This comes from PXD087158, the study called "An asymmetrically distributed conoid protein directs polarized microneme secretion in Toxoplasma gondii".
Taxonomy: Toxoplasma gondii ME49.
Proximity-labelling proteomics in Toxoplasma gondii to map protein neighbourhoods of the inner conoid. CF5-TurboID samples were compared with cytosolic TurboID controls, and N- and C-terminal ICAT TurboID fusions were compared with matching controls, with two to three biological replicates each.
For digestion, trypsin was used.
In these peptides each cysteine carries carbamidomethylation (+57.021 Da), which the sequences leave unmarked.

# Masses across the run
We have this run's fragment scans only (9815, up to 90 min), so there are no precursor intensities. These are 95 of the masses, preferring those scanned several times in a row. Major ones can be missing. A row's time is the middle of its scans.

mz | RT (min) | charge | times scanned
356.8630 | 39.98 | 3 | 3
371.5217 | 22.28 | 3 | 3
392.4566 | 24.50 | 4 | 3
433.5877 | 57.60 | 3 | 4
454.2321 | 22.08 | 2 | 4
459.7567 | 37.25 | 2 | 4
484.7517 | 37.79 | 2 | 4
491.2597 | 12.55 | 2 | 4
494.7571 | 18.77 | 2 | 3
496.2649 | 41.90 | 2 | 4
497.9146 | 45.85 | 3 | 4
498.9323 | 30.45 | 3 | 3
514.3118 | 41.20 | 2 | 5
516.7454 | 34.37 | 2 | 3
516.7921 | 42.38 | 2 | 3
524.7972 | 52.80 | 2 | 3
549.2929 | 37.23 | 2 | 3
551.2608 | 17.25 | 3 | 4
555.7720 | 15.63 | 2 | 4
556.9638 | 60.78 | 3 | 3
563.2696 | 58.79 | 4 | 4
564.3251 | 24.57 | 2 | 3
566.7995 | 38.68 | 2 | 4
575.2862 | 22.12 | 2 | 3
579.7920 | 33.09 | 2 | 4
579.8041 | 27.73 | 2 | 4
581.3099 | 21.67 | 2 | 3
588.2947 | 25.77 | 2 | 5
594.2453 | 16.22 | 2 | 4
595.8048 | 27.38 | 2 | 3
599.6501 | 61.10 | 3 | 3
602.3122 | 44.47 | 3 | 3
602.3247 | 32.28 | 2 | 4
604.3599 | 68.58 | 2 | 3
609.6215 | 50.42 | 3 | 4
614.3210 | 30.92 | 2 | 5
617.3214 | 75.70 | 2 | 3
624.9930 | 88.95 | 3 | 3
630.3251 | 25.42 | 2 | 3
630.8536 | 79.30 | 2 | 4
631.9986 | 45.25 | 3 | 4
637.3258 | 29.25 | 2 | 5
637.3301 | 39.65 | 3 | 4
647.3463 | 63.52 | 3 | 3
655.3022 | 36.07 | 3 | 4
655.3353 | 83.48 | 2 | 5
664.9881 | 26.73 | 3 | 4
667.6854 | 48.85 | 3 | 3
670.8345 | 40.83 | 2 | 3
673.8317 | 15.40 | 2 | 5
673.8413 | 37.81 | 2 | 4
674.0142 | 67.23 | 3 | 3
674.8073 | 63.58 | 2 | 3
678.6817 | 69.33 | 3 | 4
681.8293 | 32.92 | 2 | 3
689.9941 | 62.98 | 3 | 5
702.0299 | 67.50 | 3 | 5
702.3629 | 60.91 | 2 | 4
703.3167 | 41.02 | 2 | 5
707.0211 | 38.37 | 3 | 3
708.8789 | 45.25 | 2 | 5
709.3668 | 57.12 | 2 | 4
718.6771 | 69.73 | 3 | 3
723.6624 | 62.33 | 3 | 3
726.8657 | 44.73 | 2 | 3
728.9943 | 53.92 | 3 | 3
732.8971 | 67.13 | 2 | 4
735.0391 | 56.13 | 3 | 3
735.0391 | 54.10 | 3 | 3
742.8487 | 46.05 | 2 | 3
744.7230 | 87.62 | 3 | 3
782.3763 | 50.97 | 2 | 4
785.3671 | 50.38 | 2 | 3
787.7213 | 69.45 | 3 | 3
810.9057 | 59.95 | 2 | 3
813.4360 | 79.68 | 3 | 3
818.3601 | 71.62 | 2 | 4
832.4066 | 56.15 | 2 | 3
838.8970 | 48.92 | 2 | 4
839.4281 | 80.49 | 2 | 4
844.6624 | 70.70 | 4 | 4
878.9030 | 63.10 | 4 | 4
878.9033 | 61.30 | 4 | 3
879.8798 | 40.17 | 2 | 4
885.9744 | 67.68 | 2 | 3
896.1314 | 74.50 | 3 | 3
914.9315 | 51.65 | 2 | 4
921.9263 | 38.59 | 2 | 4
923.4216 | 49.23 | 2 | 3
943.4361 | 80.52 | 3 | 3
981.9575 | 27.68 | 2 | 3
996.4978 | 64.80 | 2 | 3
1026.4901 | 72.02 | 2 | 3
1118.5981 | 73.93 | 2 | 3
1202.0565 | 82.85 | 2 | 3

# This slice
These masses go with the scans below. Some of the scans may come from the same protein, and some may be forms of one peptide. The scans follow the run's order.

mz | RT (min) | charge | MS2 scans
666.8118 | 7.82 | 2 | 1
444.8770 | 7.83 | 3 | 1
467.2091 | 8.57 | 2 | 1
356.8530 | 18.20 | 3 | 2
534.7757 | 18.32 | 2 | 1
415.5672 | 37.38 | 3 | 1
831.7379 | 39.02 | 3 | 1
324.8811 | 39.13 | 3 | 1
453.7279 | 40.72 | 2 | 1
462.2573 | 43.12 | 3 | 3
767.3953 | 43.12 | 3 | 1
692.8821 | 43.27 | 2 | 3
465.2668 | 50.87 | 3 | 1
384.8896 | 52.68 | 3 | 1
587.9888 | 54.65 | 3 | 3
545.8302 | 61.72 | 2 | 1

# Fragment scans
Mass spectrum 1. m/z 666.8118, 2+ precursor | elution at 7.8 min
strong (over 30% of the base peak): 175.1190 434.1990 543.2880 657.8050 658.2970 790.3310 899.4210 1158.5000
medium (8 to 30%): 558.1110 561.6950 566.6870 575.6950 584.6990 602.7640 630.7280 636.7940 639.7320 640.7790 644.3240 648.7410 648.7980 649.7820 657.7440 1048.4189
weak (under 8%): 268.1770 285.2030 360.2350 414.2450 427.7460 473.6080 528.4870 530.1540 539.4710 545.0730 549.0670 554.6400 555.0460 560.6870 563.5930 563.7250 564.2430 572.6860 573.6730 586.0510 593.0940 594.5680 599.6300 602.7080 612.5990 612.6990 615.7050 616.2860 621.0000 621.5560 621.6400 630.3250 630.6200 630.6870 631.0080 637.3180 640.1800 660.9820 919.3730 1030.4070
Identified fragments: 175.1190 is y1, 434.1990 is y4, 790.3310 is y8, 919.3730 is y9, 1048.4189 is y10, 602.7640 is y11^2, 285.2030 is b2, 414.2450 is b3, 543.2880 is b4, 899.4210 is b8, 1158.5000 is b11, 1030.4070 is y10-H2O, 268.1770 is b2-NH3, 657.8050 is precursor-H2O^2, 658.2970 is precursor-NH3^2
Putative IDs:
1. KREEPGSDSGDR (confidence 99%)
Source protein: Uncharacterized protein (TGME49_245560, S8G005)

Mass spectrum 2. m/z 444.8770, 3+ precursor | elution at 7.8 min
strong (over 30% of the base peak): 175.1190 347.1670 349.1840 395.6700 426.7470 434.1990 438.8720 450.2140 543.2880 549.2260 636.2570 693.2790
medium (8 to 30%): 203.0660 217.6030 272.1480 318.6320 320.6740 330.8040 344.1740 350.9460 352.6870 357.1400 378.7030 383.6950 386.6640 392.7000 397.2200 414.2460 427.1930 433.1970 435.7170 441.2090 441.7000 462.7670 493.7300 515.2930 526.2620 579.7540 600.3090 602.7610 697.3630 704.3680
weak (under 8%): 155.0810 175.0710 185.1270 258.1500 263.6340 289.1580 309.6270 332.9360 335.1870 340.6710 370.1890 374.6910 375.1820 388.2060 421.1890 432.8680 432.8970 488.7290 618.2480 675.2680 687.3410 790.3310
Same neutral mass as scan 1, in a different charge state and at about the same time. Shared peaks include that scan's b3, b4, y1, y4, y8 and y11^2.
Identified fragments: 175.1190 is y1, 347.1670 is y3, 434.1990 is y4, 217.6030 is y4^2, 549.2260 is y5, 636.2570 is y6, 318.6320 is y6^2, 693.2790 is y7, 790.3310 is y8, 395.6700 is y8^2, 602.7610 is y11^2, 414.2460 is b3, 543.2880 is b4, 272.1480 is b4^2, 320.6740 is b5^2, 697.3630 is b6, 349.1840 is b6^2, 392.7000 is b7^2, 450.2140 is b8^2, 493.7300 is b9^2, 579.7540 is b11^2, 618.2480 is y6-H2O, 309.6270 is y6-H2O^2, 675.2680 is y7-H2O, 386.6640 is y8-H2O^2, 397.2200 is b3-NH3, 526.2620 is b4-NH3, 263.6340 is b4-NH3^2, 340.6710 is b6-NH3^2, 383.6950 is b7-H2O^2, 441.2090 is b8-H2O^2, 441.7000 is b8-NH3^2, 515.2930 is a4, 438.8720 is precursor-H2O^3, 155.0810 is int. PG, 175.0710 is int. SD-CO, 203.0660 is int. SD, 357.1400 is int. PGSD
Putative IDs:
1. KREEPGSDSGDR (confidence 99%)
Source protein: Uncharacterized protein (TGME49_245560, S8G005)

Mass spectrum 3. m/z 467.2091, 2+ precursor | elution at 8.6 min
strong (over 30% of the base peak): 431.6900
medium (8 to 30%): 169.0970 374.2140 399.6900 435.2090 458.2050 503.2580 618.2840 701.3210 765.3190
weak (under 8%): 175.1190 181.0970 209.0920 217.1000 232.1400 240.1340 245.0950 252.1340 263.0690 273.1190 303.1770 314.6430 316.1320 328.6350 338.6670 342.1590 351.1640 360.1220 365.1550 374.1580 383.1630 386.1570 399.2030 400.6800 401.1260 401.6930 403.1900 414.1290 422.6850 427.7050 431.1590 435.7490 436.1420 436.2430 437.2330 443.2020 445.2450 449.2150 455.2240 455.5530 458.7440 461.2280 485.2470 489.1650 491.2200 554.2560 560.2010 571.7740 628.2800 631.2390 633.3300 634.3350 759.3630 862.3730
Identified fragments: 175.1190 is y1, 232.1400 is y2, 303.1770 is y3, 374.2140 is y4, 503.2580 is y5, 252.1340 is y5^2, 618.2840 is y6, 765.3190 is y7, 383.1630 is y7^2, 862.3730 is y8, 431.6900 is y8^2, 169.0970 is b2, 316.1320 is b3, 431.1590 is b4, 560.2010 is b5, 631.2390 is b6, 485.2470 is y5-H2O, 701.3210 is y7-CH4SO, 351.1640 is y7-CH4SO^2, 374.1580 is y7-H2O^2, 399.6900 is y8-CH4SO^2, 422.6850 is y8-H2O^2, 435.2090 is precursor-CH4SO^2, 458.2050 is precursor-H2O^2, 217.1000 is int. PM[+15.9949]-CO, 245.0950 is int. PM[+15.9949], 263.0690 is int. M[+15.9949]D, 360.1220 is int. PM[+15.9949]D, 489.1650 is int. PM[+15.9949]DE
Putative IDs:
1. APM[+15.9949]DEAAGR (confidence 99%)
Source protein: Uncharacterized protein (TGME49_245560, S8G005)

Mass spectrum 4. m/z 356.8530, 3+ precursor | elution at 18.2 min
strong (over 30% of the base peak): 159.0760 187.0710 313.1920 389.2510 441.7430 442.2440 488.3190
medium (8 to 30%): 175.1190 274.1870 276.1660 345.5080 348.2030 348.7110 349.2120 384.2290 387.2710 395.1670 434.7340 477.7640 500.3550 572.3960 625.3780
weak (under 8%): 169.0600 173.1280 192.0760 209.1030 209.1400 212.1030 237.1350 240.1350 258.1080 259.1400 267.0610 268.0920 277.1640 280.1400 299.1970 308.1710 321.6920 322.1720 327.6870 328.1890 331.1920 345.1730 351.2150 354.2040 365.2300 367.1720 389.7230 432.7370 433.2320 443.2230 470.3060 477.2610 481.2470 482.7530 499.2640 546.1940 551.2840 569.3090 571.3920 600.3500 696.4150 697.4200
Identified fragments: 175.1190 is y1, 276.1660 is y2, 389.2510 is y3, 488.3190 is y4, 625.3780 is y5, 313.1920 is y5^2, 696.4150 is y6, 348.7110 is y6^2, 384.2290 is y7^2, 441.7430 is y8^2, 477.2610 is y9^2, 187.0710 is b2, 259.1400 is y2-NH3, 470.3060 is y4-H2O, 432.7370 is y8-H2O^2, 433.2320 is y8-NH3^2, 169.0600 is b2-H2O, 159.0760 is a2, 209.1030 is int. AH, 209.1400 is int. HV-CO, 237.1350 is int. HV, 258.1080 is int. ADA, 280.1400 is int. AAH, 308.1710 is int. AHV, 395.1670 is int. DAAH
Putative IDs:
1. DADAAHVLTR (confidence 99%)
Source protein: Uncharacterized protein (TGME49_245560, S8G005)
Probable second peptide in the scan: KVHMAIIVR (3+), giving 274.1870 is y2, 365.2300 is b3, 387.2710 is y3, 500.3550 is y4, 571.3920 is y5

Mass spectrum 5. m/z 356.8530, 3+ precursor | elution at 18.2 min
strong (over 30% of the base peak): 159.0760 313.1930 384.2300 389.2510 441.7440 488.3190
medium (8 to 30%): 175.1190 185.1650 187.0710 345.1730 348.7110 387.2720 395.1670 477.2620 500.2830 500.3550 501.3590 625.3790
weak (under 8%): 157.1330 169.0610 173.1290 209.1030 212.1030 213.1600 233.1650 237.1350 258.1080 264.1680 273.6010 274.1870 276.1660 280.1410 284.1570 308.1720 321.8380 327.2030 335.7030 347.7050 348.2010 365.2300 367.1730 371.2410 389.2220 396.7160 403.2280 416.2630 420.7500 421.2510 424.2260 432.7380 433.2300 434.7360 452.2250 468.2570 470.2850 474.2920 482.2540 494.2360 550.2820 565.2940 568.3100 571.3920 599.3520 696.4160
The same precursor as scan 4 and at about the same time. Recurring here: scan 4's y4, y5, y5^2, y6, y6^2, y7^2, y8^2 and y9^2.
Identified fragments: 175.1190 is y1, 276.1660 is y2, 389.2510 is y3, 488.3190 is y4, 625.3790 is y5, 313.1930 is y5^2, 696.4160 is y6, 348.7110 is y6^2, 384.2300 is y7^2, 441.7440 is y8^2, 477.2620 is y9^2, 187.0710 is b2, 371.2410 is y3-H2O, 432.7380 is y8-H2O^2, 433.2300 is y8-NH3^2, 468.2570 is y9-H2O^2, 169.0610 is b2-H2O, 159.0760 is a2, 185.1650 is int. VL-CO, 209.1030 is int. AH, 213.1600 is int. VL, 237.1350 is int. HV, 258.1080 is int. ADA, 280.1410 is int. AAH, 308.1720 is int. AHV, 395.1670 is int. DAAH
Putative IDs:
1. DADAAHVLTR (confidence 99%)
Source protein: Uncharacterized protein (TGME49_245560, S8G005)
Probable second peptide in the scan: KVHMAIIVR (3+), giving 274.1870 is y2, 365.2300 is b3, 387.2720 is y3, 500.3550 is y4, 571.3920 is y5

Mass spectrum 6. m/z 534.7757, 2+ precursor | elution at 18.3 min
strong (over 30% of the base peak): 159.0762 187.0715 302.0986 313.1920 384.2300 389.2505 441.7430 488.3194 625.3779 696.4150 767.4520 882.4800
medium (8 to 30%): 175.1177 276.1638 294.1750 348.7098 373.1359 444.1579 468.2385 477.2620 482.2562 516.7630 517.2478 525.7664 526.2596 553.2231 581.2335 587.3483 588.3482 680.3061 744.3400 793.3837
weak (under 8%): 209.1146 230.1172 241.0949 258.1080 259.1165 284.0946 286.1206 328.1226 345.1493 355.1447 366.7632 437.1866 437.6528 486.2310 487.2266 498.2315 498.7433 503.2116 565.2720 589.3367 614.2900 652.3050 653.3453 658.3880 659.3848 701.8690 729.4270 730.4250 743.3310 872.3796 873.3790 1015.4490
Same neutral mass as scan 4, in a different charge state and at about the same time. Shared peaks include scan 4's y4, y5, y5^2, y6, y6^2, y7^2, y8^2 and y9^2.
Identified fragments: 175.1177 is y1, 276.1638 is y2, 389.2505 is y3, 488.3194 is y4, 625.3779 is y5, 313.1920 is y5^2, 696.4150 is y6, 348.7098 is y6^2, 767.4520 is y7, 384.2300 is y7^2, 882.4800 is y8, 441.7430 is y8^2, 477.2620 is y9^2, 187.0715 is b2, 302.0986 is b3, 373.1359 is b4, 581.2335 is b6, 680.3061 is b7, 793.3837 is b8, 159.0762 is a2, 652.3050 is a7, 525.7664 is precursor-H2O^2, 526.2596 is precursor-NH3^2, 258.1080 is int. ADA
Putative IDs:
1. DADAAHVLTR (confidence 99%)
Source protein: Uncharacterized protein (TGME49_245560, S8G005)

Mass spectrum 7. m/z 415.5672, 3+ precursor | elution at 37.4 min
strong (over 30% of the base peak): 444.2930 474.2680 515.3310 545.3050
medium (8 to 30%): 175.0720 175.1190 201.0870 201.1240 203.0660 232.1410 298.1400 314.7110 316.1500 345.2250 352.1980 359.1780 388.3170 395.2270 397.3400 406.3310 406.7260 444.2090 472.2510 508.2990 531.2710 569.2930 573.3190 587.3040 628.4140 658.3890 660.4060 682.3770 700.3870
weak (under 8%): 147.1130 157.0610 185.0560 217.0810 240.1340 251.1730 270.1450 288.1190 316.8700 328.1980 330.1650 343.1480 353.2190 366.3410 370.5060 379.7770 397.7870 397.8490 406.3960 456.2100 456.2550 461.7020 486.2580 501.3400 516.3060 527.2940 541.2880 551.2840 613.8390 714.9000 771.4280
Identified fragments: 175.1190 is y1, 232.1410 is y2, 345.2250 is y3, 474.2680 is y4, 545.3050 is y5, 658.3890 is y6, 587.3040 is b5, 700.3870 is b6, 771.4280 is b7, 328.1980 is y3-NH3, 456.2550 is y4-H2O, 527.2940 is y5-H2O, 240.1340 is b2-H2O, 456.2100 is b4-H2O, 569.2930 is b5-H2O, 682.3770 is b6-H2O, 330.1650 is int. SEL
Putative IDs:
1. EKSELLAELGR (confidence 99%)
Source protein: Uncharacterized protein (TGME49_245560, S8G005)

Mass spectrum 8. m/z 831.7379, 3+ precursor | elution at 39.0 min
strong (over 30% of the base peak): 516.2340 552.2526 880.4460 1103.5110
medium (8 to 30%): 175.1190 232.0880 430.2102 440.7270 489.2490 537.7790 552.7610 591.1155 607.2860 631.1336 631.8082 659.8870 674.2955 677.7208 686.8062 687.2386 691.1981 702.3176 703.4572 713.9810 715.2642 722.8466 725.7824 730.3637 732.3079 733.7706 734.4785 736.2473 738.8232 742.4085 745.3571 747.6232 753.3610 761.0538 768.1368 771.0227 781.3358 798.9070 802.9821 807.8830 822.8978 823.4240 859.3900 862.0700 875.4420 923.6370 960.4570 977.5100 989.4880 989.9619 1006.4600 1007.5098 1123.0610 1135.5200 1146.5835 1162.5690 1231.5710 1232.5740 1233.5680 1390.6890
Identified fragments: 175.1190 is y1, 859.3900 is y8, 1006.4600 is y9, 1103.5110 is y10, 1231.5710 is y11, 989.4880 is y19^2, 516.2340 is b4, 823.4240 is b7, 880.4460 is b8, 440.7270 is b8^2, 489.2490 is b9^2, 537.7790 is b10^2, 1390.6890 is b13, 607.2860 is y11-H2O^2, 1123.0610 is y21-NH3^2, 1232.5740 is y11 iso1, 1233.5680 is y11 iso2
Putative IDs:
1. ACQRPPLGPPSTQPFEGENTGPR (confidence 90%)
Source protein: Uncharacterized protein (TGME49_245560, S8G005)

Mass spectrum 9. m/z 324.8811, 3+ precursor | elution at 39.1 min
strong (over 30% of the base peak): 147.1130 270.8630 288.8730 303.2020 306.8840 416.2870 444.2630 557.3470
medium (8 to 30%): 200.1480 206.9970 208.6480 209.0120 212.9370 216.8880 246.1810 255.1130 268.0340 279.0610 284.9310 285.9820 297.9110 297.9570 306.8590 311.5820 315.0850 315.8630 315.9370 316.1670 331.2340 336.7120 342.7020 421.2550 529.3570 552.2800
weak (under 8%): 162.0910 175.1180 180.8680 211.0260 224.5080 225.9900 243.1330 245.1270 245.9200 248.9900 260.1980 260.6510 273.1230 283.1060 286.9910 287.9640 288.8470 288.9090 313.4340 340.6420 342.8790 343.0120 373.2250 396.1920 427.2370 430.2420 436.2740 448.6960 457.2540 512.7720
Identified fragments: 147.1130 is y1, 246.1810 is y2, 303.2020 is y3, 416.2870 is y4, 208.6480 is y4^2, 373.2250 is b3, 444.2630 is b4, 557.3470 is b5, 427.2370 is b4-NH3, 316.1670 is int. LMA
Putative IDs:
1. KLMALLGVK (confidence 99%)
Source protein: Uncharacterized protein (TGME49_245560, S8G005)

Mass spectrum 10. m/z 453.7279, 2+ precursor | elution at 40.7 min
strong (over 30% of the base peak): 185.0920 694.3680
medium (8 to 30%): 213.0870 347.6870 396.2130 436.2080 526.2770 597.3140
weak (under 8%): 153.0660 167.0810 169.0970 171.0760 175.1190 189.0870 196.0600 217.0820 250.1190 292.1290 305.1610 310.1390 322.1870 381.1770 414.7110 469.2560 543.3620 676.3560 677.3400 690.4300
Identified fragments: 175.1190 is y1, 322.1870 is y2, 469.2560 is y3, 526.2770 is y4, 597.3140 is y5, 694.3680 is y6, 347.6870 is y6^2, 396.2130 is y7^2, 213.0870 is b2, 310.1390 is b3, 381.1770 is b4, 305.1610 is y2-NH3, 677.3400 is y6-NH3, 292.1290 is b3-H2O, 185.0920 is a2, 169.0970 is int. PA
Putative IDs:
1. DPPAGFFR (confidence 99%)
Source protein: Uncharacterized protein (TGME49_245560, S8G005)

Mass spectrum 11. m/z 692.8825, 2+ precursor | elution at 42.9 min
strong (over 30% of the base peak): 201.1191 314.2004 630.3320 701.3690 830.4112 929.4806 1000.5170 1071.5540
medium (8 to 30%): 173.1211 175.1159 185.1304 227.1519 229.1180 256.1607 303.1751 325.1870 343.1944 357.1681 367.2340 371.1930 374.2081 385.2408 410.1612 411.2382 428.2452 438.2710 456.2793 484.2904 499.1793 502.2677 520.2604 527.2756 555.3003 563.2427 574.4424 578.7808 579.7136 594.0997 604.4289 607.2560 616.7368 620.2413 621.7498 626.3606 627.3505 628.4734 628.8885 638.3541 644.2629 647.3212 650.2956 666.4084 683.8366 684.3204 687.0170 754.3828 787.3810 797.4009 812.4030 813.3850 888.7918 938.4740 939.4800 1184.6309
Identified fragments: 175.1159 is y1, 303.1751 is y2, 374.2081 is y3, 502.2677 is y4, 630.3320 is y5, 701.3690 is y6, 830.4112 is y7, 929.4806 is y8, 1000.5170 is y9, 1071.5540 is y10, 1184.6309 is y11, 201.1191 is b2, 314.2004 is b3, 385.2408 is b4, 456.2793 is b5, 812.4030 is y7-H2O, 813.3850 is y7-NH3, 527.2756 is y10-H2O^2, 367.2340 is b4-H2O, 438.2710 is b5-H2O, 229.1180 is int. VE, 371.1930 is int. AAVE
Putative IDs:
1. SLLAAVEAQQAQR (confidence 99%)
Source protein: Uncharacterized protein (TGME49_245560, S8G005)

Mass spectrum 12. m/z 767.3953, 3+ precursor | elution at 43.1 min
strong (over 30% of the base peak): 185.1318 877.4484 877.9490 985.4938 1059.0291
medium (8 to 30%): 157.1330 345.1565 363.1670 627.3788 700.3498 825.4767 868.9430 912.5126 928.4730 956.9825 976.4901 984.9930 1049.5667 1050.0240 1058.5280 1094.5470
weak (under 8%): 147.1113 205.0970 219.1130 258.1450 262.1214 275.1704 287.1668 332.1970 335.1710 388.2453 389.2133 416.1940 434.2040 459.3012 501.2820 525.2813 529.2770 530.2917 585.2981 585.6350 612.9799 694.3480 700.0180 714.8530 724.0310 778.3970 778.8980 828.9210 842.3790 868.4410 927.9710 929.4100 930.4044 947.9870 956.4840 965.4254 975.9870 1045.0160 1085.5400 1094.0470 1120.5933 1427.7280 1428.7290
Identified fragments: 147.1113 is y1, 275.1704 is y2, 459.3012 is y4, 627.3788 is y6, 825.4767 is y8, 912.5126 is y9, 1049.5667 is y10, 525.2813 is y10^2, 1120.5933 is y11, 1427.7280 is y14, 778.3970 is y16^2, 828.9210 is y17^2, 877.4484 is y18^2, 927.9710 is y19^2, 956.4840 is y20^2, 984.9930 is y21^2, 1058.5280 is y22^2, 1094.0470 is y23^2, 185.1318 is b2, 332.1970 is b3, 389.2133 is b4, 258.1450 is y2-NH3, 868.4410 is y18-H2O^2, 868.9430 is y18-NH3^2, 975.9870 is y21-H2O^2, 976.4901 is y21-NH3^2, 1050.0240 is y22-NH3^2, 1085.5400 is y23-NH3^2, 529.2770 is b6-H2O, 157.1330 is a2, 205.0970 is int. FG, 219.1130 is int. AF, 363.1670 is int. FGGT, 778.8980 is y16^2 iso1, 877.9490 is y18^2 iso1, 928.4730 is y19^2 iso1, 1428.7290 is y14 iso1
Putative IDs:
1. IAFGGTPTGASGYAHSPTPAALQK (confidence 99%)
Source protein: Uncharacterized protein (TGME49_245560, S8G005)

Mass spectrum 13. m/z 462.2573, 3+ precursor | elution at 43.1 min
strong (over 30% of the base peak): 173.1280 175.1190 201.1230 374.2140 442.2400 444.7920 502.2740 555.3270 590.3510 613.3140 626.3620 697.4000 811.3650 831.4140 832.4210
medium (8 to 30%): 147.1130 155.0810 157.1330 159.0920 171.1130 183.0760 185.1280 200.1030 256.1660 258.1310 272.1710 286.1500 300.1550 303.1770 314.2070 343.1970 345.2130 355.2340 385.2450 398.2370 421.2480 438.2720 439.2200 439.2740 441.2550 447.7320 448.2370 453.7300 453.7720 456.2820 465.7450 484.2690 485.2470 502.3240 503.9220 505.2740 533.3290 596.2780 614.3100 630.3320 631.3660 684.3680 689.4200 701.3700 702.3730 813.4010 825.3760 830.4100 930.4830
The same neutral mass as scan 11, at another charge and at about the same time. Recurring here: scan 11's b5, y1, y2, y3, y4, y5, y6 and y7.
Identified fragments: 175.1190 is y1, 303.1770 is y2, 374.2140 is y3, 502.2740 is y4, 630.3320 is y5, 701.3700 is y6, 830.4100 is y7, 201.1230 is b2, 314.2070 is b3, 385.2450 is b4, 456.2820 is b5, 286.1500 is y2-NH3, 485.2470 is y4-NH3, 438.2720 is b5-H2O, 173.1280 is a2, 256.1660 is int. LAA, 300.1550 is int. AVE, 355.2340 is int. LAAV, 831.4140 is y7 iso1
Putative IDs:
1. SLLAAVEAQQAQR (confidence 99%)
Source protein: Uncharacterized protein (TGME49_245560, S8G005)

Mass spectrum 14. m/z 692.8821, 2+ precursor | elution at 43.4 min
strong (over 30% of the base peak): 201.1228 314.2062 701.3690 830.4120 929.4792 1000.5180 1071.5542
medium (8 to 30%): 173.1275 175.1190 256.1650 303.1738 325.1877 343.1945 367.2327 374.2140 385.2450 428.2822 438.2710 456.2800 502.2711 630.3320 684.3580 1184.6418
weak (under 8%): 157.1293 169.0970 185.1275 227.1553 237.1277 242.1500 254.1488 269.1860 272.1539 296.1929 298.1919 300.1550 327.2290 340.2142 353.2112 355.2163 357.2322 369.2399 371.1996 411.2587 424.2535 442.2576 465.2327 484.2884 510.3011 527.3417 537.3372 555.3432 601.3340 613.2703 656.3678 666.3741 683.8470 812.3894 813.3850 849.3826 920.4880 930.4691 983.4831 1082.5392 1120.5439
Same neutral mass as scan 13, in a different charge state and at about the same time. Shared peaks include scan 13's b5, y1, y2, y3, y4, y5, y6 and y7.
Identified fragments: 175.1190 is y1, 303.1738 is y2, 374.2140 is y3, 502.2711 is y4, 630.3320 is y5, 701.3690 is y6, 830.4120 is y7, 929.4792 is y8, 1000.5180 is y9, 1071.5542 is y10, 1184.6418 is y11, 201.1228 is b2, 314.2062 is b3, 385.2450 is b4, 456.2800 is b5, 813.3850 is y7-NH3, 983.4831 is y9-NH3, 296.1929 is b3-H2O, 367.2327 is b4-H2O, 438.2710 is b5-H2O, 537.3372 is b6-H2O, 173.1275 is a2, 185.1275 is int. LA, 242.1500 is int. AAV, 256.1650 is int. LAA, 300.1550 is int. AVE
Putative IDs:
1. SLLAAVEAQQAQR (confidence 99%)
Source protein: Uncharacterized protein (TGME49_245560, S8G005)

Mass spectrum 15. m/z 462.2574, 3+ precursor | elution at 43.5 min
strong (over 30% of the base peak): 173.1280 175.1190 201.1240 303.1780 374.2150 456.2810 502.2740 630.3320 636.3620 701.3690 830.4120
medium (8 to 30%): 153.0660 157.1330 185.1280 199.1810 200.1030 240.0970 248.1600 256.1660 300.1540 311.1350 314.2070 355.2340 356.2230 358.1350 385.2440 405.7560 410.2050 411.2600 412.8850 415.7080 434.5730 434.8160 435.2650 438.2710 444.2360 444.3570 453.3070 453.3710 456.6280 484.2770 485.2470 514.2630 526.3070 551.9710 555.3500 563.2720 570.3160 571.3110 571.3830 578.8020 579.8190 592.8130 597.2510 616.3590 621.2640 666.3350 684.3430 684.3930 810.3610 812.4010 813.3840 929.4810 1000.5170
Same neutral mass as scan 11, in a different charge state. The peaks in common include scan 11's y2, y3, y4, y5, y6, y7, y8 and y9.
Identified fragments: 175.1190 is y1, 303.1780 is y2, 374.2150 is y3, 502.2740 is y4, 630.3320 is y5, 701.3690 is y6, 830.4120 is y7, 415.7080 is y7^2, 929.4810 is y8, 1000.5170 is y9, 201.1240 is b2, 314.2070 is b3, 385.2440 is b4, 456.2810 is b5, 555.3500 is b6, 684.3930 is b7, 485.2470 is y4-NH3, 684.3430 is y6-NH3, 812.4010 is y7-H2O, 813.3840 is y7-NH3, 438.2710 is b5-H2O, 173.1280 is a2, 157.1330 is int. LA-CO, 185.1280 is int. LA, 200.1030 is int. AQ, 256.1660 is int. LAA, 300.1540 is int. AVE, 355.2340 is int. LAAV
Putative IDs:
1. SLLAAVEAQQAQR (confidence 99%)
Source protein: Uncharacterized protein (TGME49_245560, S8G005)

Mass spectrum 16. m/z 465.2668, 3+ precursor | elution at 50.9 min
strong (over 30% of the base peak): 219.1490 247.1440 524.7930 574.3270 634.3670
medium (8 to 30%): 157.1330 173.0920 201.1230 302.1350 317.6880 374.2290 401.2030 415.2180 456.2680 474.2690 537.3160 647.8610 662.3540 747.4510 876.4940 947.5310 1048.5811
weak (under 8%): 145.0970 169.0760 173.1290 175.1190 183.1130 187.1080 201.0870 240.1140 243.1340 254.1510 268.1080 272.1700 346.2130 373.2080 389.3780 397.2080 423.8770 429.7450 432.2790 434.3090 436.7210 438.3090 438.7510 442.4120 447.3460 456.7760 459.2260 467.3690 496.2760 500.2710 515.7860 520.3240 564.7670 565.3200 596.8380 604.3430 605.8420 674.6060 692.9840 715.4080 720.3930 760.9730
Identified fragments: 175.1190 is y1, 537.3160 is y4, 634.3670 is y5, 317.6880 is y5^2, 747.4510 is y6, 374.2290 is y6^2, 876.4940 is y7, 438.7510 is y7^2, 947.5310 is y8, 474.2690 is y8^2, 1048.5811 is y9, 524.7930 is y9^2, 574.3270 is y10^2, 647.8610 is y11^2, 247.1440 is b2, 346.2130 is b3, 429.7450 is y7-H2O^2, 515.7860 is y9-H2O^2, 565.3200 is y10-H2O^2, 219.1490 is a2, 145.0970 is int. TA-CO, 173.0920 is int. TA, 173.1290 is int. VT-CO, 183.1130 is int. VT-H2O, 201.0870 is int. AE, 201.1230 is int. VT, 243.1340 is int. EL, 302.1350 is int. TAE, 401.2030 is int. VTAE, 415.2180 is int. TAEL
Putative IDs:
1. VFVTAELPFSKR (confidence 99%)
Source protein: Large ribosomal subunit protein eL22 (TGRH88_031200, A0A7J6K8Z6)

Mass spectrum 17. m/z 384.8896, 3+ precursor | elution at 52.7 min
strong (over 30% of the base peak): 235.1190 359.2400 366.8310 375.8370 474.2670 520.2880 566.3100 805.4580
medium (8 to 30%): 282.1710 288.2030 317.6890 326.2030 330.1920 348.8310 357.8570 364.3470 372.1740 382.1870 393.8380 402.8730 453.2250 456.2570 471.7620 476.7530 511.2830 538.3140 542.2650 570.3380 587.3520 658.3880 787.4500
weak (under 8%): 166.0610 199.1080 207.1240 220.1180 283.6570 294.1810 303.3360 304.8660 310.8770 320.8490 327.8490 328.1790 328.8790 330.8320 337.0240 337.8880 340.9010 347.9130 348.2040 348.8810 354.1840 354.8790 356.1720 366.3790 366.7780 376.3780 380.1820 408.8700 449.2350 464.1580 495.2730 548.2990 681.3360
Identified fragments: 288.2030 is y2, 359.2400 is y3, 474.2670 is y4, 587.3520 is y5, 294.1810 is y5^2, 658.3880 is y6, 805.4580 is y7, 471.7620 is y8^2, 520.2880 is y9^2, 348.2040 is b3, 495.2730 is b4, 566.3100 is b5, 283.6570 is b5^2, 456.2570 is y4-H2O, 787.4500 is y7-H2O, 511.2830 is y9-H2O^2, 330.1920 is b3-H2O, 548.2990 is b5-H2O, 538.3140 is a5, 207.1240 is int. PH-CO, 235.1190 is int. PH, 356.1720 is int. HFA, 382.1870 is int. PHF, 453.2250 is int. PHFA, 681.3360 is int. PHFALD
Putative IDs:
1. LPHFALDALR (confidence 99%)
Source protein: Uncharacterized protein (TGME49_228460, S8EVA0)

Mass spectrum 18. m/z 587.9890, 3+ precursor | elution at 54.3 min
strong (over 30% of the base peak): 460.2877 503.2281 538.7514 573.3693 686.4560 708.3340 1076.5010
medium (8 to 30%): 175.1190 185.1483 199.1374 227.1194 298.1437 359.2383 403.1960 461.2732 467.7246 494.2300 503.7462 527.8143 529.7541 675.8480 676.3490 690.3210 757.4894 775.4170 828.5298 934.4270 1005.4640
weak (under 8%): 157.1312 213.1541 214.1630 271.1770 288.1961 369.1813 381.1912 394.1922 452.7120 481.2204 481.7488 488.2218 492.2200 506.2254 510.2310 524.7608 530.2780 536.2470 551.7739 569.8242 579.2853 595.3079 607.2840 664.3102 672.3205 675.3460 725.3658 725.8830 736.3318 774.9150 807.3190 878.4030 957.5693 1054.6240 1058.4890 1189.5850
Identified fragments: 175.1190 is y1, 359.2383 is y3, 460.2877 is y4, 573.3693 is y5, 686.4560 is y6, 757.4894 is y7, 828.5298 is y8, 957.5693 is y9, 1054.6240 is y10, 527.8143 is y10^2, 536.2470 is b5, 607.2840 is b6, 708.3340 is b7, 403.1960 is b8^2, 934.4270 is b9, 1005.4640 is b10, 1076.5010 is b11, 538.7514 is b11^2, 1189.5850 is b12, 271.1770 is y2-NH3, 569.8242 is y11-NH3^2, 690.3210 is b7-H2O, 394.1922 is b8-H2O^2, 494.2300 is b10-H2O^2, 1058.4890 is b11-H2O, 529.7541 is b11-H2O^2, 579.2853 is a6
Putative IDs:
1. TPHAEATPEAALITALR (confidence 99%)
Source protein: Uncharacterized protein (TGME49_245560, S8G005)

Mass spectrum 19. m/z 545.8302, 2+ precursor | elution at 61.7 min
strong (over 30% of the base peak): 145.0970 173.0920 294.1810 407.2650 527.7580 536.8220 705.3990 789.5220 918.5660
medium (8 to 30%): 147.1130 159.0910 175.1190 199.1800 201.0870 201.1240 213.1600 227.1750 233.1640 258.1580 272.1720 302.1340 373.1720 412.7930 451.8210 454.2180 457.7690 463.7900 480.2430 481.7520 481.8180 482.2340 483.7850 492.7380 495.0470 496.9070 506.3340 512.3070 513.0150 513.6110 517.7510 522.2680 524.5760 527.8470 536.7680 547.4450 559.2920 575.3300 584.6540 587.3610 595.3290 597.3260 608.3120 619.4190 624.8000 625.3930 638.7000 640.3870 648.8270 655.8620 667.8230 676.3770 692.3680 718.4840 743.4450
Identified fragments: 147.1130 is y1, 294.1810 is y2, 407.2650 is y3, 506.3340 is y4, 619.4190 is y5, 718.4840 is y6, 789.5220 is y7, 918.5660 is y8, 173.0920 is b2, 302.1340 is b3, 373.1720 is b4, 145.0970 is a2, 536.8220 is precursor-H2O^2, 201.0870 is int. AE, 213.1600 is int. VL
Putative IDs:
1. TAEAVLVIFK (confidence 99%)
Source protein: Uncharacterized protein (TGME49_228460, S8EVA0)

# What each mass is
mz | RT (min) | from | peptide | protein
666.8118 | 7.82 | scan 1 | KREEPGSDSGDR | Uncharacterized protein (S8G005)
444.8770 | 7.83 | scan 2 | KREEPGSDSGDR | Uncharacterized protein (S8G005)
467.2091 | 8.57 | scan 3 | APM[+15.9949]DEAAGR | Uncharacterized protein (S8G005)
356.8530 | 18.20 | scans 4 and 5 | DADAAHVLTR | Uncharacterized protein (S8G005)
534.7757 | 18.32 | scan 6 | DADAAHVLTR | Uncharacterized protein (S8G005)
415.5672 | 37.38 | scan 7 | EKSELLAELGR | Uncharacterized protein (S8G005)
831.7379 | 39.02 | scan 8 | ACQRPPLGPPSTQPFEGENTGPR | Uncharacterized protein (S8G005)
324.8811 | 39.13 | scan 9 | KLMALLGVK | Uncharacterized protein (S8G005)
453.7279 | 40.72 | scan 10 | DPPAGFFR | Uncharacterized protein (S8G005)
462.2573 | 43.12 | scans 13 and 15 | SLLAAVEAQQAQR | Uncharacterized protein (S8G005)
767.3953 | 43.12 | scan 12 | IAFGGTPTGASGYAHSPTPAALQK | Uncharacterized protein (S8G005)
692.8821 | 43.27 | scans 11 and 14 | SLLAAVEAQQAQR | Uncharacterized protein (S8G005)
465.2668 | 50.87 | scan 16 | VFVTAELPFSKR | Large ribosomal subunit protein eL22 (A0A7J6K8Z6)
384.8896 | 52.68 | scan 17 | LPHFALDALR | Uncharacterized protein (S8EVA0)
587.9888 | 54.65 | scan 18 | TPHAEATPEAALITALR | Uncharacterized protein (S8G005)
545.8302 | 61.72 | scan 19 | TAEAVLVIFK | Uncharacterized protein (S8EVA0)

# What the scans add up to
- Scans 1, 2, 3, 4, 5, 6, 7, 8, 9, 10, 11, 12, 13, 14, 15 and 18: 10 peptides of Uncharacterized protein (TGME49_245560, S8G005). These scans cover residues 1710-1741, 1773-1781, 1786-1794, 1838-1850, 1865-1875, 1946-1968, 2003-2012, 2105-2116 and 2119-2135 of its 2147 residues.
- Scans 17 and 19: 2 peptides of Uncharacterized protein (TGME49_228460, S8EVA0). These scans cover residues 174-183 and 743-752 of its 1191 residues.